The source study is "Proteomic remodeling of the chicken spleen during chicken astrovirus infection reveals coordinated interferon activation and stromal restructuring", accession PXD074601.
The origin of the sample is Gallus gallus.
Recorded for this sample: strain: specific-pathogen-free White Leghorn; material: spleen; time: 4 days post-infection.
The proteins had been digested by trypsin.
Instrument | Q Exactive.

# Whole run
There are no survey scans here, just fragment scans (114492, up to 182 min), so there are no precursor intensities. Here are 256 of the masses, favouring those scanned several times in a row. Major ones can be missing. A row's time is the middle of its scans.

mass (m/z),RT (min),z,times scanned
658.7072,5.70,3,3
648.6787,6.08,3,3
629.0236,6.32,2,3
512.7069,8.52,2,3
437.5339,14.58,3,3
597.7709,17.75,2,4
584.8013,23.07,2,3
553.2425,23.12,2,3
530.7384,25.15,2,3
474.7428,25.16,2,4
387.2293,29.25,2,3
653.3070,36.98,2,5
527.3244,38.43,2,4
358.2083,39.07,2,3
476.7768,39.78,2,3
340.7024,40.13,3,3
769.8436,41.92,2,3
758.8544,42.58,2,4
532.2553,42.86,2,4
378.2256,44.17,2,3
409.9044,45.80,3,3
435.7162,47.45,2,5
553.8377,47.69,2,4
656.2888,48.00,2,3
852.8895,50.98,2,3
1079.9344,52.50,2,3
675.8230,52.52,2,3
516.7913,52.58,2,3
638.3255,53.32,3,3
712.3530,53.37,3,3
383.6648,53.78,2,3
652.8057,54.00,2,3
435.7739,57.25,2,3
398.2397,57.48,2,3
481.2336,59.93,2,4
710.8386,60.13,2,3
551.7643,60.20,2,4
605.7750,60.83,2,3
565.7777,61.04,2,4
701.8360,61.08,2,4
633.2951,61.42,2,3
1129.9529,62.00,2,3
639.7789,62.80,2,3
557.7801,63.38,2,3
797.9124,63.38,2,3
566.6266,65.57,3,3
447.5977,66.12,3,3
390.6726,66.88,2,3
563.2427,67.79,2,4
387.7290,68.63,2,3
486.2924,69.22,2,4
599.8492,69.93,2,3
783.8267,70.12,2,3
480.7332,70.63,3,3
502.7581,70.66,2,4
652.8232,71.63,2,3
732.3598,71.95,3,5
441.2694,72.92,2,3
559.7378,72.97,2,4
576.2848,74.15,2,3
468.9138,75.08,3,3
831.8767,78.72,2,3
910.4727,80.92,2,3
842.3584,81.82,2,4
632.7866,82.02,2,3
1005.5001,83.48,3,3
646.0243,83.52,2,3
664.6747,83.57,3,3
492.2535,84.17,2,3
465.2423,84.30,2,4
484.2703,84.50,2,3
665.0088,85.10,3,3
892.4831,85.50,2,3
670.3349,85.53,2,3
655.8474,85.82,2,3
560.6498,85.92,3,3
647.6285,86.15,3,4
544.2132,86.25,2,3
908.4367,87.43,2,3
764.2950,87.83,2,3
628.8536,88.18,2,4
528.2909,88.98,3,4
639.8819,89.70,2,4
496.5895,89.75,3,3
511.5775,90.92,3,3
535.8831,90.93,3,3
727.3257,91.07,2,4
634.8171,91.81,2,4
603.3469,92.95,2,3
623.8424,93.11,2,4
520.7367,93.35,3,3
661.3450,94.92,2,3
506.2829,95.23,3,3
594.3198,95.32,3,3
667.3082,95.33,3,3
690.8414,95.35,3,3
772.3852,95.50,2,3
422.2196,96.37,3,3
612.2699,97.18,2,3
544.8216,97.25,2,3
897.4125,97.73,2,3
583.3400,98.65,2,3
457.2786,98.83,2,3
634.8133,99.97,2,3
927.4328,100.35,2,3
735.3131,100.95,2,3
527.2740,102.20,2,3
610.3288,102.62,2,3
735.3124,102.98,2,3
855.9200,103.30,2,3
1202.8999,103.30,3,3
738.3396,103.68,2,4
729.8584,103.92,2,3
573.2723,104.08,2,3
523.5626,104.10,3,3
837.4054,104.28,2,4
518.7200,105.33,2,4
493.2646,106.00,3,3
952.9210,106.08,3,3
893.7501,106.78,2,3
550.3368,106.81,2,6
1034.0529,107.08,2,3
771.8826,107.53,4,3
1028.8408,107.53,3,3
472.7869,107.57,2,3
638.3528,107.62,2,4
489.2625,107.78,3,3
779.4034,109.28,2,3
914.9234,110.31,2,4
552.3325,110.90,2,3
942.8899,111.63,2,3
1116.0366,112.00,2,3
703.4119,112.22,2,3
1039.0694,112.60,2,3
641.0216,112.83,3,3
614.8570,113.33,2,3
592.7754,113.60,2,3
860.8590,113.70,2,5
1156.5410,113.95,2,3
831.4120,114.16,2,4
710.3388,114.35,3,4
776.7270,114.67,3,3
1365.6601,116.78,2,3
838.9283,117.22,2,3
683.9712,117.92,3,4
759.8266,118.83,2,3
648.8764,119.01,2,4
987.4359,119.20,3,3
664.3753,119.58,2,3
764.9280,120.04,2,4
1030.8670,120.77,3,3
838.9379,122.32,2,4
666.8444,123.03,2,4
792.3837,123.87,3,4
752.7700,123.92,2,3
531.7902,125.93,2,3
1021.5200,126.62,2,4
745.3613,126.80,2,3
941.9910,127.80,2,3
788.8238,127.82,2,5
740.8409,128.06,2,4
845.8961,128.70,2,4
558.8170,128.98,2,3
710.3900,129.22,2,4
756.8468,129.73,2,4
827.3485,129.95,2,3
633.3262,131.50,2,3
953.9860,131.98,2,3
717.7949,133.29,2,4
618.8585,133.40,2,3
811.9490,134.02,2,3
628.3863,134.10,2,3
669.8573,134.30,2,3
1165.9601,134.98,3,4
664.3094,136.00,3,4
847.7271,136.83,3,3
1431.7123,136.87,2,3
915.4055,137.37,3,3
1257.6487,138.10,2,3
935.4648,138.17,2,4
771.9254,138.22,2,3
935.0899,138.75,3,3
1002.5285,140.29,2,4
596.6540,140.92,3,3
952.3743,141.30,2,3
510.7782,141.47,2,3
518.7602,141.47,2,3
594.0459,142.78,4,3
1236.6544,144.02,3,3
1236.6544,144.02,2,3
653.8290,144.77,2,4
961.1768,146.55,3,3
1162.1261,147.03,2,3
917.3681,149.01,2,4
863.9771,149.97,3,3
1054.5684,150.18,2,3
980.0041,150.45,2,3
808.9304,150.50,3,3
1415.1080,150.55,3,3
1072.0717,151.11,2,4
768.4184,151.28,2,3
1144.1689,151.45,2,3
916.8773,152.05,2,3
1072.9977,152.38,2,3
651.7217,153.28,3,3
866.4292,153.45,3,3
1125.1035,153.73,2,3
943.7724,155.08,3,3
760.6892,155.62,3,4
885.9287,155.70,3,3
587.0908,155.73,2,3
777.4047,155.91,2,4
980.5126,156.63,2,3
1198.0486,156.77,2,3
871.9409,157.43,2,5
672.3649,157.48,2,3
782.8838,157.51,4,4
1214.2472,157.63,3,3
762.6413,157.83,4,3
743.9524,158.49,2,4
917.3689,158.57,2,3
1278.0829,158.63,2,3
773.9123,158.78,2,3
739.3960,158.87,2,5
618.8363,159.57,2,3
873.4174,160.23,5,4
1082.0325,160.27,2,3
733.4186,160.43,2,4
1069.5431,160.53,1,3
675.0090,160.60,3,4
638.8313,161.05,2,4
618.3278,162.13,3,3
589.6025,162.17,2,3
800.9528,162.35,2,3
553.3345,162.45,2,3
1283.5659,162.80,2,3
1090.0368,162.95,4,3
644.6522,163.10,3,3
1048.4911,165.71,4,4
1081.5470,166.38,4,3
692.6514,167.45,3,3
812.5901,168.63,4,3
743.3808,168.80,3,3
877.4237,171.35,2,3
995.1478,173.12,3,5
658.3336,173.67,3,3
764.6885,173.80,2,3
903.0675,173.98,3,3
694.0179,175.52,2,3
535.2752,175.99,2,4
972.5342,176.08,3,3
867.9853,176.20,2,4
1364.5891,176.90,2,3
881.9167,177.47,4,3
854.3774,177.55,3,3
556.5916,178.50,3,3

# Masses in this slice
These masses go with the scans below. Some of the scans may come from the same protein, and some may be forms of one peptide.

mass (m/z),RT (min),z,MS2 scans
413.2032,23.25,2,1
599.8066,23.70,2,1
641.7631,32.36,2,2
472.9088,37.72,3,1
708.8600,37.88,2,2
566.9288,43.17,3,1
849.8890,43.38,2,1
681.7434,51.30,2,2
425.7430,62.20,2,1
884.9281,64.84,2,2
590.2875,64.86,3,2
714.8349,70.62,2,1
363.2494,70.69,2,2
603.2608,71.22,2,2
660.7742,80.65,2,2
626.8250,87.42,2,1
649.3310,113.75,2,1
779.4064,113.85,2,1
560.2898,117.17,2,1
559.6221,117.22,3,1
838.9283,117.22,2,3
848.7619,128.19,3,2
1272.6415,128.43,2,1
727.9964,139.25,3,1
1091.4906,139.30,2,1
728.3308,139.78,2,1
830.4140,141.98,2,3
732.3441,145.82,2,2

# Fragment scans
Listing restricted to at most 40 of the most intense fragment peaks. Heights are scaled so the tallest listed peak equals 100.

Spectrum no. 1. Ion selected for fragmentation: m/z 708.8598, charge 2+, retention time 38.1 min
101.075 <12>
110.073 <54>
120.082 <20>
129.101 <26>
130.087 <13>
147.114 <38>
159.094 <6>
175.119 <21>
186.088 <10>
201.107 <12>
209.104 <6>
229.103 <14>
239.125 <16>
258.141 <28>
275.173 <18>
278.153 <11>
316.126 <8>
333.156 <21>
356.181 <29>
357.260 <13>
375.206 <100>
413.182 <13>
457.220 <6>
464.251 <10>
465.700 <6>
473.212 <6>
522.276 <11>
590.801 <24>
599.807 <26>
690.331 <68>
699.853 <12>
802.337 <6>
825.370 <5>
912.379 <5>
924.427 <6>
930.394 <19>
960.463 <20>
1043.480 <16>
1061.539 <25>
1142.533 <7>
Fragment ions: imm. H at 110.073; imm. F at 120.082; y(1)-H2O+ at 129.101; y(1)-NH3+ at 130.087; y(1)+ at 147.114; internal AH at 209.104; y(2)-NH3+ at 258.141; y(2)+ at 275.173; b(4)+ at 457.220; b(8)++ at 465.700; y(9)-H2O++ at 522.276; y(10)-H2O++ at 590.801; y(10)++ at 599.807; prec-H2O++ at 699.853; b(7)+ at 802.337; b(8)-H2O+ at 912.379; b(8)+ at 930.394; b(9)+ at 1043.480; y(9)+ at 1061.539; b(10)+ at 1142.533
Call: FAHTSEEQLVQK
Match confidence: high, 99%
Protein: Protein disulfide-isomerase A3 (PDIA3, Q8JG64)

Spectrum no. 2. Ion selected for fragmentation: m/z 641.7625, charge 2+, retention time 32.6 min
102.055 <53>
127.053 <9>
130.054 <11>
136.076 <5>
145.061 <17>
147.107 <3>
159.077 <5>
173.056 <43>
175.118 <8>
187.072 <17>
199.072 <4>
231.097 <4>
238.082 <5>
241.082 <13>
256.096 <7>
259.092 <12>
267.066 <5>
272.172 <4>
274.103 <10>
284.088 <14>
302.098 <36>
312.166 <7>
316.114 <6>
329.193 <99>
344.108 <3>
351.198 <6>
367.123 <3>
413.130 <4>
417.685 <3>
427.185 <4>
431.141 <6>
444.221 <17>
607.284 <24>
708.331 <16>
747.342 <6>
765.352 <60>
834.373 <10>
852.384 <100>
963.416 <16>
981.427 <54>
Fragment ions: imm. E at 102.055; imm. Y at 136.076; a(2)+ at 145.061; internal GT at 159.077; b(2)+ at 173.056; y(1)+ at 175.118; internal GE at 187.072; internal EE-CO at 231.097; internal EE-H2O at 241.082; internal EE at 259.092; y(2)+ at 272.172; a(3)+ at 274.103; b(3)-H2O+ at 284.088; b(3)+ at 302.098; y(3)-NH3+ at 312.166; internal GEE at 316.114; y(3)+ at 329.193; b(4)-H2O+ at 413.130; b(4)+ at 431.141; y(4)+ at 444.221; y(5)+ at 607.284; y(6)+ at 708.331; y(7)-H2O+ at 747.342; y(7)+ at 765.352; y(8)-H2O+ at 834.373; y(8)+ at 852.384; y(9)-H2O+ at 963.416; y(9)+ at 981.427
Call: DGEESGTYDGPR
Match confidence: high, 99%
Protein: Protein disulfide-isomerase A3 (PDIA3, Q8JG64)

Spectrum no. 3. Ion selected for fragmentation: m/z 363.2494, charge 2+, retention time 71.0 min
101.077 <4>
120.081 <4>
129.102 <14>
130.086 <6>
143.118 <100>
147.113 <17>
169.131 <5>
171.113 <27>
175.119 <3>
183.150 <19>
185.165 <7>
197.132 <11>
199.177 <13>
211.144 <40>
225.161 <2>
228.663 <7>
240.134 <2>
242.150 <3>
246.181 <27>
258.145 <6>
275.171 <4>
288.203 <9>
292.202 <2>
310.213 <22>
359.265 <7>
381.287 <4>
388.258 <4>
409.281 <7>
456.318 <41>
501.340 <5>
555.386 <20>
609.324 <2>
Fragment ions: y(1)-H2O+ at 129.102; y(1)-NH3+ at 130.086; a(2)+ at 143.118; y(1)+ at 147.113; b(2)+ at 171.113; internal PL-CO at 183.150; internal PL at 211.144; y(4)++ at 228.663; y(2)+ at 246.181; internal IVP at 310.213; y(3)+ at 359.265; internal VPLV at 409.281; y(4)+ at 456.318; y(5)+ at 555.386
Call: GIVPLVK
Match confidence: high, 99%
Protein: Protein disulfide-isomerase A3 (PDIA3, Q8JG64)

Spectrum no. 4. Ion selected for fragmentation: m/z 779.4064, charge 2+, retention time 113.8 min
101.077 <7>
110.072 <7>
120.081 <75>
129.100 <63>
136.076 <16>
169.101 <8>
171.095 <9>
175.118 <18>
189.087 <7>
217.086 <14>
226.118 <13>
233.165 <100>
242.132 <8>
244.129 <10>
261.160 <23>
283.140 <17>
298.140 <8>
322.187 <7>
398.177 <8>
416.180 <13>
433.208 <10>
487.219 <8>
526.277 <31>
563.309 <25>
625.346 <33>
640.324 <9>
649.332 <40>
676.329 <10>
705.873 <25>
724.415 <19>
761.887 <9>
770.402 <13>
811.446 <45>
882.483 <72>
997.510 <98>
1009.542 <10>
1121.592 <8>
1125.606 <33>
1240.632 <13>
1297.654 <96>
Fragment ions: imm. F at 120.081; y(1)+ at 175.118; a(2)+ at 233.165; internal DK at 244.129; b(2)+ at 261.160; y(2)+ at 322.187; internal GDKD at 416.180; b(4)+ at 433.208; y(4)+ at 526.277; y(10)++ at 563.309; y(5)+ at 625.346; y(12)-H2O++ at 640.324; y(12)++ at 649.332; b(6)+ at 676.329; y(13)++ at 705.873; y(6)+ at 724.415; prec-H2O++ at 770.402; y(7)+ at 811.446; y(8)+ at 882.483; y(9)+ at 997.510; y(10)+ at 1125.606; y(11)+ at 1240.632; y(12)+ at 1297.654
Call: FIGDKDASVVGFFR
Match confidence: high, 99%
Protein: Protein disulfide-isomerase A3 (PDIA3, Q8JG64)

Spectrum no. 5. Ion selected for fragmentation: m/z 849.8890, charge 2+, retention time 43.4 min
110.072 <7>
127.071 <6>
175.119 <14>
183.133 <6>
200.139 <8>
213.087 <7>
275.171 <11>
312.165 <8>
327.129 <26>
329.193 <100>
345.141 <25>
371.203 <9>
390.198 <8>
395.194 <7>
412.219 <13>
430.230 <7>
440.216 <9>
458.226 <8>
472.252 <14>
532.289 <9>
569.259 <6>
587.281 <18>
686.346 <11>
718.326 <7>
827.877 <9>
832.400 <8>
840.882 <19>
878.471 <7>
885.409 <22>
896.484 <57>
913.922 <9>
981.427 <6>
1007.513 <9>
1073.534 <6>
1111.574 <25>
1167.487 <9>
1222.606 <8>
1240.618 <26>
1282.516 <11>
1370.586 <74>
Compared with scan 2, the neutral mass is about 416.25 Da heavier. Shared peaks include scan 2's y(1)+, y(3)+ and y(9)+.
Fragment ions: y(1)+ at 175.119; y(3)-NH3+ at 312.165; y(3)+ at 329.193; b(4)+ at 532.289; prec-H2O++ at 840.882; y(9)+ at 981.427; y(11)+ at 1167.487; y(12)+ at 1282.516; b(12)+ at 1370.586
Call: IFRDGEESGTYDGPR
Match confidence: fairly high, 90%
Protein: Protein disulfide-isomerase A3 (PDIA3, Q8JG64)
Likely also present: ETNIESQPIVDTHSK (2+, m/z 849.42): b(3)+ at 345.141; y(3)+ at 371.203; b(4)+ at 458.226; y(4)+ at 472.252; y(5)+ at 587.281; y(6)+ at 686.346; y(8)+ at 896.484; y(10)+ at 1111.574; y(11)+ at 1240.618

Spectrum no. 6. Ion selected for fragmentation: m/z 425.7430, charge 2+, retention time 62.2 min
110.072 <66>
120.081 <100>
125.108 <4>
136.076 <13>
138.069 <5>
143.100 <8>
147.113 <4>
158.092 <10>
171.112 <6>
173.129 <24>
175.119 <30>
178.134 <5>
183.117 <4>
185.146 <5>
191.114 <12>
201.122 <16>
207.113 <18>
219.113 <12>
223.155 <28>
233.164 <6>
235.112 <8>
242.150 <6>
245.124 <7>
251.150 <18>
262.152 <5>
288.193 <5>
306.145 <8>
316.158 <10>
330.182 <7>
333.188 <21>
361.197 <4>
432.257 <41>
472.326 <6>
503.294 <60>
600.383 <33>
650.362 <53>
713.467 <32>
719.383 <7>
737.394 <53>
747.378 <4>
Fragment ions: imm. F at 120.081; y(1)-NH3+ at 158.092; internal AV at 171.112; a(2)+ at 173.129; y(1)+ at 175.119; b(2)+ at 201.122; internal FA at 219.113; internal AVA at 242.150; y(2)-NH3+ at 245.124; y(2)+ at 262.152; internal SFA at 306.145; y(3)-NH3+ at 316.158; b(3)-H2O+ at 330.182; y(3)+ at 333.188; y(4)+ at 432.257; y(5)+ at 503.294; y(6)+ at 650.362; y(7)-H2O+ at 719.383; y(7)+ at 737.394
Call: LSFAVASR
Match confidence: high, 99%
Protein: Protein disulfide-isomerase A3 (PDIA3, Q8JG64)

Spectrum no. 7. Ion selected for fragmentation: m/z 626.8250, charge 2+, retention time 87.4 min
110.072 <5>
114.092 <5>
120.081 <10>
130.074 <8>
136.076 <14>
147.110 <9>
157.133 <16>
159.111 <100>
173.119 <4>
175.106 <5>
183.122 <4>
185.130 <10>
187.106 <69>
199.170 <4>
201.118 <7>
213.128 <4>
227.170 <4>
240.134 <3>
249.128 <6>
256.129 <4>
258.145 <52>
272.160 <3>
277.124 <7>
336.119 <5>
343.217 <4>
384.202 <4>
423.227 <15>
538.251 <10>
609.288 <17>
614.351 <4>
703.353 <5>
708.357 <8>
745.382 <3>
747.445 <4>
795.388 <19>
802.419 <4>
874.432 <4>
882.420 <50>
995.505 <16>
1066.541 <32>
Fragment ions: imm. F at 120.081; internal AL-CO at 157.133; a(2)+ at 159.111; internal AL at 185.130; b(2)+ at 187.106; b(3)-H2O+ at 240.134; b(3)+ at 258.145; internal ALS at 272.160; y(3)+ at 423.227; y(4)+ at 538.251; y(5)+ at 609.288; y(6)+ at 708.357; y(7)+ at 795.388; y(8)+ at 882.420; y(9)+ at 995.505; y(10)+ at 1066.541
Call: SVALSSVADFEK
Match confidence: high, 99%
Protein: Protein disulfide-isomerase A3 (PDIA3, Q8JG64)

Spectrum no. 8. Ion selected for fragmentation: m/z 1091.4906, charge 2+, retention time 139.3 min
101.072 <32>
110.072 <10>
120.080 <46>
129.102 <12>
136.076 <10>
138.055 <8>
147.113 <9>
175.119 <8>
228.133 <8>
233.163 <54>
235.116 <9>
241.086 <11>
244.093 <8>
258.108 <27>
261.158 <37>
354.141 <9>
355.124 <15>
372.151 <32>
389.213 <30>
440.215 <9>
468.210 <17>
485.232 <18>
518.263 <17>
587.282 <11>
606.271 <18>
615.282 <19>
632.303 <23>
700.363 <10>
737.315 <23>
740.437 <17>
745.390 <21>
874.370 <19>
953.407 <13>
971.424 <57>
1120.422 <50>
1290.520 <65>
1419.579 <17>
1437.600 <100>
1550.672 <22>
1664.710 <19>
Fragment ions: imm. Q at 101.072; imm. H at 110.072; imm. F at 120.080; y(1)-H2O+ at 129.102; y(1)+ at 147.113; internal NI at 228.133; a(2)+ at 233.163; internal EN at 244.093; internal QE at 258.108; b(2)+ at 261.158; internal QEN-H2O at 354.141; internal QEN at 372.151; b(3)+ at 389.213; internal IQEN at 485.232; b(4)+ at 518.263; y(5)+ at 606.271; b(5)-NH3+ at 615.282; b(5)+ at 632.303; y(6)+ at 737.315; b(6)+ at 745.390; y(7)+ at 874.370; y(8)-H2O+ at 953.407; y(8)+ at 971.424; y(9)+ at 1120.422; y(11)+ at 1290.520; y(12)-H2O+ at 1419.579; y(12)+ at 1437.600; y(13)+ at 1550.672; y(14)+ at 1664.710
Call: FIQENIFGIC[Methylthio]PHMTEDNK
Match confidence: high, 99%
Protein: Protein disulfide-isomerase A3 (PDIA3, Q8JG64)

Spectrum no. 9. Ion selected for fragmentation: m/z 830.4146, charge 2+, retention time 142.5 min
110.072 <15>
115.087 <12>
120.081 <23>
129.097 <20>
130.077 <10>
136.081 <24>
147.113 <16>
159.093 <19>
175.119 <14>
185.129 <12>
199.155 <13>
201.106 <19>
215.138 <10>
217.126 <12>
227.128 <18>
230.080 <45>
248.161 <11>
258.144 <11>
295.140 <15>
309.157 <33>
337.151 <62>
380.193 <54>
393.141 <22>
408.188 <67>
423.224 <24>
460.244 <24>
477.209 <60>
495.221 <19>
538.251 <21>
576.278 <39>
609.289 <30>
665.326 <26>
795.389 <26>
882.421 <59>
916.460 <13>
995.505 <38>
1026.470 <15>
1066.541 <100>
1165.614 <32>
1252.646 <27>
Against scan 7, this peptide measures about 407.18 Da heavier. Recurring here: that scan's y(3)+, y(4)+, y(5)+, y(7)+, y(8)+, y(9)+ and y(10)+. Moved by the same mass: scan 7's b(3)+ to 665.326 (b(8)+ here).
Fragment ions: imm. F at 120.081; y(1)+ at 147.113; internal AL at 185.129; y(2)-H2O+ at 258.144; a(4)+ at 309.157; b(4)+ at 337.151; a(5)+ at 380.193; b(5)+ at 408.188; y(3)+ at 423.224; b(6)-H2O+ at 477.209; b(6)+ at 495.221; y(4)+ at 538.251; b(7)-H2O+ at 576.278; y(5)+ at 609.289; b(8)+ at 665.326; y(7)+ at 795.389; y(8)+ at 882.421; y(9)+ at 995.505; y(10)+ at 1066.541; y(11)+ at 1165.614; y(12)+ at 1252.646
Call: [Gln->pyro-Glu]-QAGPASVALSSVADFEK
Match confidence: high, 99%
Protein: Protein disulfide-isomerase A3 (PDIA3, Q8JG64)

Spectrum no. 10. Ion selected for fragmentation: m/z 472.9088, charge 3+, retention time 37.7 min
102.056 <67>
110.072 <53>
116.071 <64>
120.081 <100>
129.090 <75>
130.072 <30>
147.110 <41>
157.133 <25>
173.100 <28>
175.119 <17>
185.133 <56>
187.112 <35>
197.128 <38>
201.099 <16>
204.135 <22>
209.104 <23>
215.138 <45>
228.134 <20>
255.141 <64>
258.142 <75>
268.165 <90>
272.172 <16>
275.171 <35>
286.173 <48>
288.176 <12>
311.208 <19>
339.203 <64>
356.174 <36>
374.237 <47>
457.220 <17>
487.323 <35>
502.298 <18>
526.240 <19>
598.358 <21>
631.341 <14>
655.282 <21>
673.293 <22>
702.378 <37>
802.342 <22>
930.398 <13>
Same neutral mass as scan 1, in a different charge state and at about the same time. The peaks in common include scan 1's b(4)+, b(7)+, b(8)+, y(1)+ and y(2)+.
Fragment ions: imm. E at 102.056; imm. H at 110.072; imm. F at 120.081; y(1)+ at 147.110; b(2)-H2O+ at 201.099; y(2)-NH3+ at 258.142; y(2)+ at 275.171; b(3)+ at 356.174; y(3)+ at 374.237; b(4)+ at 457.220; y(4)+ at 487.323; b(5)-H2O+ at 526.240; y(5)-NH3+ at 598.358; b(6)-H2O+ at 655.282; b(6)+ at 673.293; b(7)+ at 802.342; b(8)+ at 930.398
Call: FAHTSEEQLVQK
Match confidence: high, 99%
Protein: Protein disulfide-isomerase A3 (PDIA3, Q8JG64)

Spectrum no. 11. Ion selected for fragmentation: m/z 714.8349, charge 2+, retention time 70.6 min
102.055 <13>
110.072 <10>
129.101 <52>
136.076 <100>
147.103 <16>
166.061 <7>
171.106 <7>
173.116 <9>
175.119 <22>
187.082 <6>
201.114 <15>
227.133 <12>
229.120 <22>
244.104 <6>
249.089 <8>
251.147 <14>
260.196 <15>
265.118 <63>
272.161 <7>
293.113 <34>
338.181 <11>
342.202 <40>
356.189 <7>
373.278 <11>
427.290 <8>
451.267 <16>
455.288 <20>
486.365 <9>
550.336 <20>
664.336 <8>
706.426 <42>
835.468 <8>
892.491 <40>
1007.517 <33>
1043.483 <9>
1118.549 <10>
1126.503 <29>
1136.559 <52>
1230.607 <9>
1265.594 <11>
Fragment ions: imm. E at 102.055; imm. Y at 136.076; y(1)+ at 175.119; a(2)+ at 265.118; b(2)+ at 293.113; y(2)+ at 338.181; y(3)+ at 451.267; y(4)+ at 550.336; y(6)+ at 706.426; y(7)+ at 835.468; y(8)+ at 892.491; y(9)+ at 1007.517; y(10)-H2O+ at 1118.549; y(10)+ at 1136.559; y(11)+ at 1265.594
Call: YEEDGEGVVLYR
Match confidence: high, 99%
Protein: Protein disulfide-isomerase A3 (PDIA3, Q8JG64)

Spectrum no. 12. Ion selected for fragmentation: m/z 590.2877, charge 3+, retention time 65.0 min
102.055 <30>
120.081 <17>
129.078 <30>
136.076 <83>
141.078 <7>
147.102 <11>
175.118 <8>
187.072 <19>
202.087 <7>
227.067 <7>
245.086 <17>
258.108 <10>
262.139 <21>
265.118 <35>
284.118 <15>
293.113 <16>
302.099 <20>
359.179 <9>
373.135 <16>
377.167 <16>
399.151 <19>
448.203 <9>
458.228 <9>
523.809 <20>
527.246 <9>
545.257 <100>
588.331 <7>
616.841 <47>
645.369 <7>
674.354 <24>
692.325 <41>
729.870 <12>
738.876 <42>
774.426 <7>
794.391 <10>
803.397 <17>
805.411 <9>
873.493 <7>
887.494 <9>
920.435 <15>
Fragment ions: imm. E at 102.055; imm. Y at 136.076; y(1)+ at 175.118; internal GE at 187.072; a(2)+ at 265.118; b(2)+ at 293.113; internal EDG at 302.099; y(9)++ at 523.809; y(10)++ at 588.331; y(11)++ at 616.841; y(12)++ at 674.354; y(13)-H2O++ at 729.870; y(13)++ at 738.876; y(6)-NH3+ at 774.426; y(14)-H2O++ at 794.391; y(14)++ at 803.397; y(7)-NH3+ at 873.493
Call: YEEDGEGVVLYRPSR
Match confidence: high, 99%
Protein: Protein disulfide-isomerase A3 (PDIA3, Q8JG64)

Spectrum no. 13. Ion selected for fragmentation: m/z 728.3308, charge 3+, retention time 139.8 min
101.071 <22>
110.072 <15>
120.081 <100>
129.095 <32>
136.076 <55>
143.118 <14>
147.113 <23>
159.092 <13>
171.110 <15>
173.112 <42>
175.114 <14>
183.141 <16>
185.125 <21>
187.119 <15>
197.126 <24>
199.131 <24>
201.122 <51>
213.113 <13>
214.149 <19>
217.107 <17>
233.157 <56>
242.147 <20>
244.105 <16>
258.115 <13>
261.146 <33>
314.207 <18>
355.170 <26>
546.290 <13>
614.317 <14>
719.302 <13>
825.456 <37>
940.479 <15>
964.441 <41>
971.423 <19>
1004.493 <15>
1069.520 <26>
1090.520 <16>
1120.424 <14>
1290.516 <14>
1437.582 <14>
Fragment ions: imm. Q at 101.071; imm. H at 110.072; imm. F at 120.081; y(1)+ at 147.113; y(12)++ at 719.302; y(8)+ at 971.423; y(9)+ at 1120.424; y(11)+ at 1290.516; y(12)+ at 1437.582
Call: FIQENIFGIC[Methylthio]PHMTEDNK picked at isotope +1
Match confidence: medium, 80%
Protein: Protein disulfide-isomerase A3 (PDIA3, Q8JG64), if the peptide is right

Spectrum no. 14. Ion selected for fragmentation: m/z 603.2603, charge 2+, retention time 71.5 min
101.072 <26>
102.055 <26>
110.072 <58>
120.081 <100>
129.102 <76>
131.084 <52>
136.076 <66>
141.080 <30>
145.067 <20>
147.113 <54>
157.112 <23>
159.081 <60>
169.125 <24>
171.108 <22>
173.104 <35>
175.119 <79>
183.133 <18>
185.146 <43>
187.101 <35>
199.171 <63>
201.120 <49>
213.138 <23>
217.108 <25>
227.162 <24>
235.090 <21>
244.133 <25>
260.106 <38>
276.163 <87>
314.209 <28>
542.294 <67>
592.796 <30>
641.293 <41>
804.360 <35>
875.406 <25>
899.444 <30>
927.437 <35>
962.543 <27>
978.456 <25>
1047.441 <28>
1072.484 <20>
Fragment ions: imm. E at 102.055; imm. F at 120.081; y(1)-H2O+ at 129.102; a(2)+ at 131.084; imm. Y at 136.076; y(1)+ at 147.113; y(5)+ at 641.293; y(6)+ at 804.360; y(7)+ at 875.406; y(9)+ at 1047.441
Call: ASGDAYSEFMK
Match confidence: fairly high, 95%
Protein: Protein disulfide-isomerase A3 (PDIA3, Q8JG64)

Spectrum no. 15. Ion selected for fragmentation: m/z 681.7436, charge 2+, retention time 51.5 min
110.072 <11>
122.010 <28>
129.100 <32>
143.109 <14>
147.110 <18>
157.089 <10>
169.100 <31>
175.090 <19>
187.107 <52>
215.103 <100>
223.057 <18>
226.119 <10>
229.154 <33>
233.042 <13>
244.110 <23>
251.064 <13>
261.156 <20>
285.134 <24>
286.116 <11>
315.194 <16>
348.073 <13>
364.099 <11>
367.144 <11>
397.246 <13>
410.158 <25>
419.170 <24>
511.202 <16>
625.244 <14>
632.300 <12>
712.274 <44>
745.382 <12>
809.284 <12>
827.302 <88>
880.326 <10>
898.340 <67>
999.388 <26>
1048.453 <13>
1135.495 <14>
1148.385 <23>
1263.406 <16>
Fragment ions: a(2)+ at 187.107; b(2)+ at 215.103; y(2)+ at 261.156; b(3)+ at 364.099; y(4)+ at 511.202; y(5)+ at 625.244; y(6)+ at 712.274; y(7)-H2O+ at 809.284; y(7)+ at 827.302; y(8)-H2O+ at 880.326; y(8)+ at 898.340; y(9)+ at 999.388; y(10)+ at 1148.385; y(11)+ at 1263.406
Call: VDC[Methylthio]TAN[Deamidated]SNTC[Methylthio]NK
Match confidence: high, 99%
Protein: Protein disulfide-isomerase A3 (PDIA3, Q8JG64)

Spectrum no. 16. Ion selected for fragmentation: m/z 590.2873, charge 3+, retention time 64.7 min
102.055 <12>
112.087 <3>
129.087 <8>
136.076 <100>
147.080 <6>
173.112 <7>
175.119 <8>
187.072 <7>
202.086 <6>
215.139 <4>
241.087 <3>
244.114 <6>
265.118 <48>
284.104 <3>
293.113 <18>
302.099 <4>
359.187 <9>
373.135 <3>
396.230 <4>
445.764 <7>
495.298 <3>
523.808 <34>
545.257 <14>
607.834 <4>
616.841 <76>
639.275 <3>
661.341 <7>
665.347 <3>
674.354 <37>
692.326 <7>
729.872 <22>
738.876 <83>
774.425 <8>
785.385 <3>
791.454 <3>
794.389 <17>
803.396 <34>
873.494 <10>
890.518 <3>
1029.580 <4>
Same precursor as scan 12 and at about the same time. Recurring here: that scan's b(2)+, y(1)+, y(9)++, y(11)++, y(12)++, y(13)++ and y(14)++.
Fragment ions: imm. E at 102.055; imm. R-NH3 at 112.087; imm. Y at 136.076; y(1)+ at 175.119; internal GE at 187.072; a(2)+ at 265.118; b(2)+ at 293.113; internal EDG at 302.099; y(6)++ at 396.230; y(7)++ at 445.764; y(8)++ at 495.298; y(9)++ at 523.808; y(11)-H2O++ at 607.834; y(11)++ at 616.841; y(5)-NH3+ at 661.341; y(12)-H2O++ at 665.347; y(12)++ at 674.354; y(13)-H2O++ at 729.872; y(13)++ at 738.876; y(6)-NH3+ at 774.425; y(6)+ at 791.454; y(14)-H2O++ at 794.389; y(14)++ at 803.396; y(7)-NH3+ at 873.494; y(7)+ at 890.518; y(9)-NH3+ at 1029.580
Call: YEEDGEGVVLYRPSR
Match confidence: high, 99%
Protein: Protein disulfide-isomerase A3 (PDIA3, Q8JG64)

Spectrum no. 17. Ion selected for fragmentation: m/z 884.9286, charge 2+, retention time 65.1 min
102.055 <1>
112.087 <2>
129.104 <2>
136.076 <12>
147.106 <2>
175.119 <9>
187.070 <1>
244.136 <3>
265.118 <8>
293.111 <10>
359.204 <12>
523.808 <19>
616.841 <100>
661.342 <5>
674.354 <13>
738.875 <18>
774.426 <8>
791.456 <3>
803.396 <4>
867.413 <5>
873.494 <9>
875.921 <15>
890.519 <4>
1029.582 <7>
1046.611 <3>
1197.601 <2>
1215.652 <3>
The same neutral mass as scan 12, at another charge and at about the same time. Recurring here: scan 12's b(2)+, y(1)+, y(9)++, y(11)++, y(12)++, y(13)++ and y(14)++.
Fragment ions: imm. E at 102.055; imm. R-NH3 at 112.087; imm. Y at 136.076; y(1)+ at 175.119; internal GE at 187.070; a(2)+ at 265.118; b(2)+ at 293.111; y(3)+ at 359.204; y(9)++ at 523.808; y(11)++ at 616.841; y(5)-NH3+ at 661.342; y(12)++ at 674.354; y(13)++ at 738.875; y(6)-NH3+ at 774.426; y(6)+ at 791.456; y(14)++ at 803.396; y(7)-NH3+ at 873.494; prec-H2O++ at 875.921; y(7)+ at 890.519; y(9)-NH3+ at 1029.582; y(9)+ at 1046.611; y(11)-NH3+ at 1215.652
Call: YEEDGEGVVLYRPSR
Match confidence: high, 99%
Protein: Protein disulfide-isomerase A3 (PDIA3, Q8JG64)

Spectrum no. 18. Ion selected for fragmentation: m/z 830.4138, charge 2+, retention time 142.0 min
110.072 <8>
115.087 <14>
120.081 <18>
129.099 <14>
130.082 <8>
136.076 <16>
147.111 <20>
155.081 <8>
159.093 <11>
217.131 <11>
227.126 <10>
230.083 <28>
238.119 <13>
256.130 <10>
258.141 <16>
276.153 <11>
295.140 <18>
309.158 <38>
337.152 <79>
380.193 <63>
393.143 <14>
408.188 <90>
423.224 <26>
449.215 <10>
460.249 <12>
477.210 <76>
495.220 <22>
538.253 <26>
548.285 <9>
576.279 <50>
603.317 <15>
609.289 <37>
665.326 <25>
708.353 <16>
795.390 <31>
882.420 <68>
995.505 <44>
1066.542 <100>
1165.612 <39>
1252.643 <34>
Same precursor as scan 9. Recurring here: scan 9's y(4)+, y(5)+, y(7)+, y(8)+, y(9)+, y(10)+, y(11)+ and y(12)+.
Fragment ions: imm. F at 120.081; y(1)+ at 147.111; a(2)+ at 155.081; internal PAS-H2O at 238.119; internal PAS at 256.130; y(2)+ at 276.153; a(4)+ at 309.158; b(4)+ at 337.152; a(5)+ at 380.193; b(5)+ at 408.188; y(3)+ at 423.224; b(6)-H2O+ at 477.210; b(6)+ at 495.220; y(4)+ at 538.253; b(7)-H2O+ at 576.279; y(5)+ at 609.289; b(8)+ at 665.326; y(6)+ at 708.353; y(7)+ at 795.390; y(8)+ at 882.420; y(9)+ at 995.505; y(10)+ at 1066.542; y(11)+ at 1165.612; y(12)+ at 1252.643
Call: [Gln->pyro-Glu]-QAGPASVALSSVADFEK
Match confidence: high, 99%
Protein: Protein disulfide-isomerase A3 (PDIA3, Q8JG64)

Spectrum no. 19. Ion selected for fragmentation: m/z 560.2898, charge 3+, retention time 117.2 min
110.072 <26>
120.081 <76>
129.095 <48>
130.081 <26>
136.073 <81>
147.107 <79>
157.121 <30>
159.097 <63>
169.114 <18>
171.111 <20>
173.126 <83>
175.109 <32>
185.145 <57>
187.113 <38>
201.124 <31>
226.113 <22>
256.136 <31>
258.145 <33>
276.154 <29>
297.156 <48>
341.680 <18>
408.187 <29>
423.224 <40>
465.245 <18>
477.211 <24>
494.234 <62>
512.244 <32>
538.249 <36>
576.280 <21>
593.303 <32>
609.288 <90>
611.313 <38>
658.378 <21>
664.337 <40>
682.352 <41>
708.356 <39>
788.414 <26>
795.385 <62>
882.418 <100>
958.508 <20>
Fragment ions: imm. F at 120.081; internal VA at 171.111; internal LS-CO at 173.126; internal LS at 201.124; y(2)-H2O+ at 258.145; y(2)+ at 276.154; internal AGPA at 297.156; b(5)-NH3+ at 408.187; y(3)+ at 423.224; b(6)-H2O+ at 494.234; b(6)+ at 512.244; y(4)+ at 538.249; b(7)-H2O+ at 593.303; y(5)+ at 609.288; b(7)+ at 611.313; b(8)-H2O+ at 664.337; b(8)+ at 682.352; y(6)+ at 708.356; y(7)+ at 795.385; y(8)+ at 882.418
Call: QAGPASVALSSVADFEK picked at isotope +2
Match confidence: high, 99%
Protein: Protein disulfide-isomerase A3 (PDIA3, Q8JG64)

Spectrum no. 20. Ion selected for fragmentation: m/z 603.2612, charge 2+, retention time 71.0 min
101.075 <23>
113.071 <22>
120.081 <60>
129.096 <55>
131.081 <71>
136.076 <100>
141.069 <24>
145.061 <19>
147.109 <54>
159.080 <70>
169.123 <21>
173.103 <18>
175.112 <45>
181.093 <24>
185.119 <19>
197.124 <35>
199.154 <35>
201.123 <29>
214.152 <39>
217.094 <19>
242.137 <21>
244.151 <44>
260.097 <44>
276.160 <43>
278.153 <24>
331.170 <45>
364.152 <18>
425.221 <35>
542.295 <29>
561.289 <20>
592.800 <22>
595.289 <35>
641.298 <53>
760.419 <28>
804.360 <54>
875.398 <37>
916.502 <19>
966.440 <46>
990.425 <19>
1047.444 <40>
Same precursor as scan 14. Shared peaks include scan 14's y(5)+, y(6)+, y(7)+ and y(9)+.
Fragment ions: imm. F at 120.081; a(2)+ at 131.081; imm. Y at 136.076; y(2)+ at 278.153; internal SEF at 364.152; y(3)+ at 425.221; y(5)+ at 641.298; y(6)+ at 804.360; y(7)+ at 875.398; y(8)+ at 990.425; y(9)+ at 1047.444
Call: ASGDAYSEFMK
Match confidence: high, 99%
Protein: Protein disulfide-isomerase A3 (PDIA3, Q8JG64)

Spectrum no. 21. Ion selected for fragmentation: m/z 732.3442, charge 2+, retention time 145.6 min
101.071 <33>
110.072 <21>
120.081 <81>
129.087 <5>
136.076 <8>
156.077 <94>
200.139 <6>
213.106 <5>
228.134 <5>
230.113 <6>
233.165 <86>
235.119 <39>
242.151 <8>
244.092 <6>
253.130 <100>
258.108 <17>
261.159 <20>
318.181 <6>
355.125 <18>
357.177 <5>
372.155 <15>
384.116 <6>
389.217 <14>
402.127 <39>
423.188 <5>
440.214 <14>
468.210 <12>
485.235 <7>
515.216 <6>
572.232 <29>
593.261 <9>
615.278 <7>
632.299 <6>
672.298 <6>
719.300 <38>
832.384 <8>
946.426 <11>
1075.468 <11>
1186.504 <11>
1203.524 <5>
Compared with scan 8, this peptide measures about 718.29 Da lighter. The peaks in common include scan 8's b(2)+, b(3)+ and b(5)+. Shifted by that mass: that scan's y(7)+ to 156.077 (y(1)+ here), y(8)+ to 253.130 (y(2)+ here), y(9)+ to 402.127 (y(3)+ here), y(11)+ to 572.232 (y(5)+ here), y(12)+ to 719.300 (y(6)+ here).
Fragment ions: imm. Q at 101.071; imm. H at 110.072; imm. F at 120.081; y(1)+ at 156.077; internal NI-CO at 200.139; internal NI at 228.134; internal QE-CO at 230.113; a(2)+ at 233.165; y(2)-H2O+ at 235.119; internal IQ at 242.151; internal EN at 244.092; y(2)+ at 253.130; internal QE at 258.108; b(2)+ at 261.159; internal IFG at 318.181; internal ENI at 357.177; y(3)-H2O+ at 384.116; b(3)+ at 389.217; y(3)+ at 402.127; internal IQEN at 485.235; y(4)+ at 515.216; y(5)+ at 572.232; y(10)-H2O++ at 593.261; b(5)-NH3+ at 615.278; b(5)+ at 632.299; y(6)+ at 719.300; y(7)+ at 832.384; y(8)+ at 946.426; y(9)+ at 1075.468; y(10)-NH3+ at 1186.504; y(10)+ at 1203.524
Call: FIQENIFGIC[Methylthio]PH
Match confidence: high, 99%
Protein: Protein disulfide-isomerase A3 (PDIA3, Q8JG64)

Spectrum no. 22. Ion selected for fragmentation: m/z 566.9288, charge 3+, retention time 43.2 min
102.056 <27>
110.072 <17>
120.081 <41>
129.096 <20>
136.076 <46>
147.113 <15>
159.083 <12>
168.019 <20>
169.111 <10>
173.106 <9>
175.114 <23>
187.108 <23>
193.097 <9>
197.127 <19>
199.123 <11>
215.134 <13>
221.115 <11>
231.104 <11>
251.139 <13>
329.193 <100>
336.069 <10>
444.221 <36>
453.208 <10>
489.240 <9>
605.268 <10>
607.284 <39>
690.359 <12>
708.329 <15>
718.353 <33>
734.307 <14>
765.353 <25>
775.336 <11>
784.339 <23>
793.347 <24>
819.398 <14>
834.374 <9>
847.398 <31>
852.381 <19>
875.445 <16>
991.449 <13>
Relative to scan 2, this peptide measures about 416.25 Da heavier. The peaks in common include scan 2's y(3)+, y(4)+, y(5)+, y(6)+, y(7)+ and y(8)+. Moved by the same mass: that scan's b(3)+ to 718.353 (b(6)+ here), b(4)+ to 847.398 (b(7)+ here).
Fragment ions: imm. E at 102.056; imm. F at 120.081; imm. Y at 136.076; y(3)+ at 329.193; y(4)+ at 444.221; y(5)+ at 607.284; a(6)+ at 690.359; y(6)+ at 708.329; b(6)+ at 718.353; y(7)+ at 765.353; y(14)-H2O++ at 784.339; y(14)++ at 793.347; a(7)+ at 819.398; y(8)-H2O+ at 834.374; b(7)+ at 847.398; y(8)+ at 852.381; b(9)+ at 991.449
Call: IFRDGEESGTYDGPR
Match confidence: high, 99%
Protein: Protein disulfide-isomerase A3 (PDIA3, Q8JG64)

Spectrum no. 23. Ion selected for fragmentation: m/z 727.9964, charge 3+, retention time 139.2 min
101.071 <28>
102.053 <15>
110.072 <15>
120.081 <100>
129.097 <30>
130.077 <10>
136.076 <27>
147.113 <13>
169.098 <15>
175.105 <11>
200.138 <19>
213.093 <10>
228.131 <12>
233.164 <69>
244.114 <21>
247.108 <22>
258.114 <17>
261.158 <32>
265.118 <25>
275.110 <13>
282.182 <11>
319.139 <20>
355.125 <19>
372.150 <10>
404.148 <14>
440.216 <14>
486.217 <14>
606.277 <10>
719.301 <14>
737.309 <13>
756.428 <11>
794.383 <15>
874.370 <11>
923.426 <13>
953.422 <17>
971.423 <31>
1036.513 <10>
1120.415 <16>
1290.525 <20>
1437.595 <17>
The same neutral mass as scan 8, in a different charge state and at about the same time. Recurring here: scan 8's y(1)+, y(5)+, y(6)+, y(7)+, y(8)+, y(9)+, y(11)+ and y(12)+.
Fragment ions: imm. Q at 101.071; imm. H at 110.072; imm. F at 120.081; y(1)+ at 147.113; a(2)+ at 233.164; y(4)-H2O++ at 244.114; b(2)+ at 261.158; internal QEN at 372.150; y(8)++ at 486.217; y(5)+ at 606.277; y(12)++ at 719.301; y(6)+ at 737.309; y(7)+ at 874.370; y(8)-H2O+ at 953.422; y(8)+ at 971.423; y(9)+ at 1120.415; y(11)+ at 1290.525; y(12)+ at 1437.595
Call: FIQENIFGIC[Methylthio]PHMTEDNK
Match confidence: high, 99%
Protein: Protein disulfide-isomerase A3 (PDIA3, Q8JG64)

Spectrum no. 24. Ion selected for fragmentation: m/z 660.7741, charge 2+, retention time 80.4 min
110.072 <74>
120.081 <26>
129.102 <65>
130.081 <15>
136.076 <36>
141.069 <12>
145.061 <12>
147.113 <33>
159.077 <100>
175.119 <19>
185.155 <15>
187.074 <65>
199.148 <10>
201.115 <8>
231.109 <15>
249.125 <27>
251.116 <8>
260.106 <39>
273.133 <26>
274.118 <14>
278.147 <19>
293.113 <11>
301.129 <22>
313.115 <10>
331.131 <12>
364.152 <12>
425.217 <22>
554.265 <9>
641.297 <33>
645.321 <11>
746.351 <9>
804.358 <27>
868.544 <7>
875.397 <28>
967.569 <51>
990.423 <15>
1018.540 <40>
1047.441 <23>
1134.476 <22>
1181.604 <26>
Against scan 20, the neutral mass is about 115.03 Da heavier. Shared peaks include scan 20's y(3)+, y(5)+, y(6)+, y(7)+, y(8)+ and y(9)+.
Fragment ions: imm. F at 120.081; y(1)-H2O+ at 129.102; imm. Y at 136.076; internal SG at 145.061; y(1)+ at 147.113; a(2)+ at 159.077; b(2)+ at 187.074; b(4)-H2O+ at 313.115; internal SEF at 364.152; y(3)+ at 425.217; y(4)+ at 554.265; y(5)+ at 641.297; y(6)+ at 804.358; y(7)+ at 875.397; y(8)+ at 990.423; y(9)+ at 1047.441; y(10)+ at 1134.476
Call: DASGDAYSEFMK
Match confidence: high, 99%
Protein: Protein disulfide-isomerase A3 (PDIA3, Q8JG64)

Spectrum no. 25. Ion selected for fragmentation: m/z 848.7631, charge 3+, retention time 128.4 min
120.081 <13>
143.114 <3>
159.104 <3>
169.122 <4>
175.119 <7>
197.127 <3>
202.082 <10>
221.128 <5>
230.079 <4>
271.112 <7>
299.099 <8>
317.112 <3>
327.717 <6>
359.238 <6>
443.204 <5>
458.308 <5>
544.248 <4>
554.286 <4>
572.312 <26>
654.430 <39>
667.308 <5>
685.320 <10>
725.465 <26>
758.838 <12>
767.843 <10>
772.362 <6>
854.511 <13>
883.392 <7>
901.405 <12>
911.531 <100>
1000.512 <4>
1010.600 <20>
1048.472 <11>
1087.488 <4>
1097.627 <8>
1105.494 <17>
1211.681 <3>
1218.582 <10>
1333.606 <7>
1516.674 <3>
Fragment ions: imm. F at 120.081; y(1)+ at 175.119; internal PV at 197.127; internal NS at 202.082; a(2)+ at 221.128; internal DN at 230.079; internal DNS-H2O at 299.099; internal DNS at 317.112; y(6)++ at 327.717; y(3)+ at 359.238; b(4)+ at 443.204; y(4)+ at 458.308; b(10)-H2O++ at 544.248; y(6)+ at 654.430; b(12)++ at 667.308; y(7)+ at 725.465; b(14)-H2O++ at 758.838; b(14)++ at 767.843; b(7)+ at 772.362; y(8)+ at 854.511; b(8)-H2O+ at 883.392; b(8)+ at 901.405; y(9)+ at 911.531; y(10)+ at 1010.600; b(9)+ at 1048.472; b(10)-H2O+ at 1087.488; y(11)+ at 1097.627; b(10)+ at 1105.494; y(12)+ at 1211.681; b(11)+ at 1218.582; b(12)+ at 1333.606; b(14)-H2O+ at 1516.674
Call: TFGHELSEFGLDNSVGEAPVVAIR
Match confidence: high, 99%
Protein: Protein disulfide-isomerase A3 (PDIA3, Q8JG64)

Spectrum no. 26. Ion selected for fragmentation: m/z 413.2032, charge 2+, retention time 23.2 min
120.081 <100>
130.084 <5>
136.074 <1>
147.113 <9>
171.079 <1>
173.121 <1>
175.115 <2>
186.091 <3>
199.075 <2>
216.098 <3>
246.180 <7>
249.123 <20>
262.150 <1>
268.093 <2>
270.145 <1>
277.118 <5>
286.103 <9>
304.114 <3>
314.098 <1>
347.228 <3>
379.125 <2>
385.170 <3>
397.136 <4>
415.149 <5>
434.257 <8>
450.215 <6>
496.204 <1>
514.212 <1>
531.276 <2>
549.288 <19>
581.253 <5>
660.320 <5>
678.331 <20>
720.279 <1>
Fragment ions: imm. F at 120.081; y(1)-NH3+ at 130.084; y(1)+ at 147.113; y(2)+ at 246.180; a(2)+ at 249.123; b(2)+ at 277.118; internal DST-H2O at 286.103; internal DST at 304.114; y(3)+ at 347.228; y(4)+ at 434.257; y(5)-H2O+ at 531.276; y(5)+ at 549.288; y(6)-H2O+ at 660.320; y(6)+ at 678.331
Call: FEDSTVK
Match confidence: high, 99%
Protein: Protein disulfide-isomerase A3 (PDIA3, Q8JG64)

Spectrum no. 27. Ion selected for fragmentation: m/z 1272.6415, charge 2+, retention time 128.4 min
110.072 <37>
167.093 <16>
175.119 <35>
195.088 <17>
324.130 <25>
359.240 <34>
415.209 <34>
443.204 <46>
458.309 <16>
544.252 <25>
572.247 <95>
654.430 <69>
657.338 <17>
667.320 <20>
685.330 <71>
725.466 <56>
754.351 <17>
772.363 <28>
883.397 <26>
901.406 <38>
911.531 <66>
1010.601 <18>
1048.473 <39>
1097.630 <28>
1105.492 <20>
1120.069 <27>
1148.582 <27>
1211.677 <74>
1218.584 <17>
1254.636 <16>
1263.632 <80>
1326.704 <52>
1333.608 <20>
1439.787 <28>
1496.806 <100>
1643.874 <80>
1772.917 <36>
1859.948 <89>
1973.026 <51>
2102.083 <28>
Same neutral mass as scan 25, in a different charge state and at about the same time. The peaks in common include scan 25's y(3)+, y(4)+, y(6)+, y(7)+, y(9)+, y(10)+, y(11)+ and y(12)+.
Fragment ions: imm. H at 110.072; internal GH-CO at 167.093; y(1)+ at 175.119; internal GH at 195.088; internal GHE at 324.130; y(3)+ at 359.240; a(4)+ at 415.209; b(4)+ at 443.204; y(4)+ at 458.309; a(5)+ at 544.252; b(5)+ at 572.247; y(6)+ at 654.430; a(6)+ at 657.338; b(6)-H2O+ at 667.320; b(6)+ at 685.330; y(7)+ at 725.466; b(7)-H2O+ at 754.351; b(7)+ at 772.363; b(8)-H2O+ at 883.397; b(8)+ at 901.406; y(9)+ at 911.531; y(10)+ at 1010.601; b(9)+ at 1048.473; y(11)+ at 1097.630; b(10)+ at 1105.492; y(21)++ at 1120.069; y(22)++ at 1148.582; y(12)+ at 1211.677; b(11)+ at 1218.584; prec-H2O++ at 1263.632; y(13)+ at 1326.704; b(12)+ at 1333.608; y(14)+ at 1439.787; y(15)+ at 1496.806; y(16)+ at 1643.874; y(17)+ at 1772.917; y(18)+ at 1859.948; y(19)+ at 1973.026; y(20)+ at 2102.083
Call: TFGHELSEFGLDNSVGEAPVVAIR
Match confidence: high, 99%
Protein: Protein disulfide-isomerase A3 (PDIA3, Q8JG64)

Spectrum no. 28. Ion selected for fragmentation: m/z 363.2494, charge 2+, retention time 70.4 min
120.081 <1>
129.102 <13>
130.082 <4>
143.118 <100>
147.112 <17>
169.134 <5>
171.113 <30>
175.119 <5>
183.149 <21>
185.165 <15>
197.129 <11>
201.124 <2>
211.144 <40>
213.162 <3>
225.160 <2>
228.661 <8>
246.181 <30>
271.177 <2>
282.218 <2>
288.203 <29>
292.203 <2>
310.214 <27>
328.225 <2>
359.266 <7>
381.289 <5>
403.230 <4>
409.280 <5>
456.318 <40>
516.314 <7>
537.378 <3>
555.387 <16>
Same precursor as scan 3. Recurring here: scan 3's b(2)+, y(1)+, y(2)+, y(3)+, y(4)+, y(4)++ and y(5)+.
Fragment ions: y(1)-H2O+ at 129.102; a(2)+ at 143.118; y(1)+ at 147.112; internal VP-CO at 169.134; b(2)+ at 171.113; internal PL-CO at 183.149; internal IV-CO at 185.165; internal VP at 197.129; internal PL at 211.144; internal IV at 213.162; y(4)++ at 228.661; y(2)+ at 246.181; internal IVP at 310.214; y(3)+ at 359.266; internal VPLV at 409.280; y(4)+ at 456.318; y(5)+ at 555.387
Call: GIVPLVK
Match confidence: high, 99%
Protein: Protein disulfide-isomerase A3 (PDIA3, Q8JG64)

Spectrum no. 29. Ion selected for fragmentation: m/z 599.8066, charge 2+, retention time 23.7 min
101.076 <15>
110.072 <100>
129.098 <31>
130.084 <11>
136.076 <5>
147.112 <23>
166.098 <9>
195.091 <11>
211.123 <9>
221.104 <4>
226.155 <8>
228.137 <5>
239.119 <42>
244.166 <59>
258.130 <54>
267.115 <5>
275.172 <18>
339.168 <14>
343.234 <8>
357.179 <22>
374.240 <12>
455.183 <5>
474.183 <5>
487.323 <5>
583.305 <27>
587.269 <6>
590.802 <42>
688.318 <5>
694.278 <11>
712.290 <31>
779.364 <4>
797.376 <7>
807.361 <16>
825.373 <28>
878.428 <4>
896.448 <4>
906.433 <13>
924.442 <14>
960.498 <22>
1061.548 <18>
Compared with scan 10, the neutral mass is about 218.11 Da lighter. The peaks in common include scan 10's y(1)+, y(2)+, y(3)+ and y(4)+. Shifted by that mass: that scan's b(6)+ to 455.183 (b(4)+ here), b(8)+ to 712.290 (b(6)+ here).
Fragment ions: imm. H at 110.072; y(1)+ at 147.112; b(2)-H2O+ at 221.104; y(2)+ at 275.172; y(3)+ at 374.240; b(4)+ at 455.183; internal SEEQ at 474.183; y(4)+ at 487.323; prec-H2O++ at 590.802; b(6)-H2O+ at 694.278; b(6)+ at 712.290; a(7)+ at 797.376; b(7)-H2O+ at 807.361; b(7)+ at 825.373; a(8)+ at 896.448; b(8)-H2O+ at 906.433; b(8)+ at 924.442; y(8)+ at 960.498; y(9)+ at 1061.548
Call: HTSEEQLVQK
Match confidence: high, 99%
Protein: Protein disulfide-isomerase A3 (PDIA3, Q8JG64)

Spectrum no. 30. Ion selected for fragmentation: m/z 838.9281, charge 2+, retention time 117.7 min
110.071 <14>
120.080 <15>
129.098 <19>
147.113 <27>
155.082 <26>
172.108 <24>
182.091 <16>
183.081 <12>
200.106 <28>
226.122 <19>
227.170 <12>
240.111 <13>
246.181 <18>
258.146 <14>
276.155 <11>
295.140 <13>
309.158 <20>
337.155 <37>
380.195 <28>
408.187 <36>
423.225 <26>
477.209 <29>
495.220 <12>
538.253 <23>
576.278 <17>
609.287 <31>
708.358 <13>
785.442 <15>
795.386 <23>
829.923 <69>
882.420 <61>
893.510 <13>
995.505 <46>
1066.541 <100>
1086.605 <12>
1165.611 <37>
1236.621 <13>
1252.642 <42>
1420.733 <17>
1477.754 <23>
Relative to scan 9, the neutral mass is about 17.03 Da heavier. The peaks in common include that scan's y(4)+, y(5)+, y(7)+, y(8)+, y(9)+, y(10)+, y(11)+ and y(12)+.
Fragment ions: imm. F at 120.080; y(1)+ at 147.113; internal GP at 155.082; a(2)+ at 172.108; b(2)-H2O+ at 182.091; b(2)+ at 200.106; y(2)-H2O+ at 258.146; y(2)+ at 276.155; b(5)-NH3+ at 408.187; y(3)+ at 423.225; b(6)-NH3+ at 495.220; y(4)+ at 538.253; y(5)+ at 609.287; y(6)+ at 708.358; y(7)+ at 795.386; prec-H2O++ at 829.923; y(8)+ at 882.420; y(9)+ at 995.505; y(10)+ at 1066.541; y(11)+ at 1165.611; b(14)-H2O+ at 1236.621; y(12)+ at 1252.642; y(14)+ at 1420.733; y(15)+ at 1477.754
Call: QAGPASVALSSVADFEK
Match confidence: high, 99%
Protein: Protein disulfide-isomerase A3 (PDIA3, Q8JG64)

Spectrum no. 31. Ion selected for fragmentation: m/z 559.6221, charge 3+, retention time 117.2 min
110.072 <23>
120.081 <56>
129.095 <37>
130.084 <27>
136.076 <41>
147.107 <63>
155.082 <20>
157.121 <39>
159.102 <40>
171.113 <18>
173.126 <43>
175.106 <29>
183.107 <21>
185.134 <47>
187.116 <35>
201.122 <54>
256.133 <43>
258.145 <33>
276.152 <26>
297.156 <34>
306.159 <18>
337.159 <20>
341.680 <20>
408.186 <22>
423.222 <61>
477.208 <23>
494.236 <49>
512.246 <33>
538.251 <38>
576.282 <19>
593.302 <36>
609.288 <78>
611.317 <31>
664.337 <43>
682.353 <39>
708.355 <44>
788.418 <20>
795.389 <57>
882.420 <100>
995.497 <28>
The same neutral mass as scan 30, in a different charge state. Shared peaks include that scan's y(2)+, y(3)+, y(4)+, y(5)+, y(6)+, y(7)+, y(8)+ and y(9)+.
Fragment ions: imm. F at 120.081; internal GP at 155.082; internal VA at 171.113; internal LS-CO at 173.126; internal LS at 201.122; y(2)-H2O+ at 258.145; y(2)+ at 276.152; internal AGPA at 297.156; b(5)-NH3+ at 408.186; y(3)+ at 423.222; b(6)-H2O+ at 494.236; b(6)+ at 512.246; y(4)+ at 538.251; b(7)-H2O+ at 593.302; y(5)+ at 609.288; b(7)+ at 611.317; b(8)-H2O+ at 664.337; b(8)+ at 682.353; y(6)+ at 708.355; y(7)+ at 795.389; y(8)+ at 882.420; y(9)+ at 995.497
Call: QAGPASVALSSVADFEK
Match confidence: high, 99%
Protein: Protein disulfide-isomerase A3 (PDIA3, Q8JG64)

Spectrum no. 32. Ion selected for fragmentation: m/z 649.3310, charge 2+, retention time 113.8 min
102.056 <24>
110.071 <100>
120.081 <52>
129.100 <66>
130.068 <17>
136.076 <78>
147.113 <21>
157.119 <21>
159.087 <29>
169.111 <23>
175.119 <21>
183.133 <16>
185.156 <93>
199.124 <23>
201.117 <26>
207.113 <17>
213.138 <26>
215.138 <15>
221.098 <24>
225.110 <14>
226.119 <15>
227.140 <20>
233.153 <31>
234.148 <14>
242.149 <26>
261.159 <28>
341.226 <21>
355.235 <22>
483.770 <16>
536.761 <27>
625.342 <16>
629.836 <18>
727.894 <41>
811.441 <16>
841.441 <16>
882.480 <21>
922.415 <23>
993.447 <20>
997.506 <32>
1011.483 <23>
Against scan 4, the neutral mass is about 260.15 Da lighter. Recurring here: that scan's y(1)+, y(5)+, y(7)+, y(8)+ and y(9)+.
Fragment ions: imm. F at 120.081; y(1)+ at 175.119; y(5)+ at 625.342; y(7)+ at 811.441; y(8)+ at 882.480; y(9)+ at 997.506
Call: GDKDASVVGFFR
Match confidence: fairly high, 90%
Protein: Protein disulfide-isomerase A3 (PDIA3, Q8JG64)

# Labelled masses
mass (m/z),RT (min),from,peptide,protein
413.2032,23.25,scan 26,FEDSTVK,PDIA3
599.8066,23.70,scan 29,HTSEEQLVQK,PDIA3
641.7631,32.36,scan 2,DGEESGTYDGPR,PDIA3
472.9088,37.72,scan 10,FAHTSEEQLVQK,PDIA3
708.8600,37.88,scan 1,FAHTSEEQLVQK,PDIA3
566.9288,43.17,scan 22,IFRDGEESGTYDGPR,PDIA3
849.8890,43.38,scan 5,IFRDGEESGTYDGPR,PDIA3
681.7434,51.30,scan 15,VDC[Methylthio]TAN[Deamidated]SNTC[Methylthio]NK,PDIA3
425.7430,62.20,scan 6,LSFAVASR,PDIA3
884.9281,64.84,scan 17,YEEDGEGVVLYRPSR,PDIA3
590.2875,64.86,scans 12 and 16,YEEDGEGVVLYRPSR,PDIA3
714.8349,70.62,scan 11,YEEDGEGVVLYR,PDIA3
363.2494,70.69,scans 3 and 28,GIVPLVK,PDIA3
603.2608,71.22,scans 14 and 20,ASGDAYSEFMK,PDIA3
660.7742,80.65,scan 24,DASGDAYSEFMK,PDIA3
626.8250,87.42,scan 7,SVALSSVADFEK,PDIA3
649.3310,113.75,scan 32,GDKDASVVGFFR,PDIA3
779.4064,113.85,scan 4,FIGDKDASVVGFFR,PDIA3
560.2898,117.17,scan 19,QAGPASVALSSVADFEK picked at isotope +2,PDIA3
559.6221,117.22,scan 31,QAGPASVALSSVADFEK,PDIA3
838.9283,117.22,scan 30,QAGPASVALSSVADFEK,PDIA3
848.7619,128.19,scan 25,TFGHELSEFGLDNSVGEAPVVAIR,PDIA3
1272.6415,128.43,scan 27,TFGHELSEFGLDNSVGEAPVVAIR,PDIA3
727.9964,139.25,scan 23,FIQENIFGIC[Methylthio]PHMTEDNK,PDIA3
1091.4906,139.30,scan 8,FIQENIFGIC[Methylthio]PHMTEDNK,PDIA3
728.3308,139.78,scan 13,FIQENIFGIC[Methylthio]PHMTEDNK picked at isotope +1 (uncertain),"PDIA3, if the peptide is right"
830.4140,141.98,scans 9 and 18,[Gln->pyro-Glu]-QAGPASVALSSVADFEK,PDIA3
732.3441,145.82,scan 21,FIQENIFGIC[Methylthio]PH,PDIA3

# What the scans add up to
- Scans 1, 2, 3, 4, 5, 6, 7, 8, 9, 10, 11, 12, 14, 15, 16, 17, 18, 19, 20, 21, 22, 23, 24, 25, 26, 27, 28, 29, 30, 31 and 32: 19 peptides of Protein disulfide-isomerase A3 (PDIA3, Q8JG64). These scans cover residues 74-92, 103-117, 129-171, 182-208, 213-219, 233-250, 295-302 and 304-327 of its 505 residues. Scan 13 may belong here too.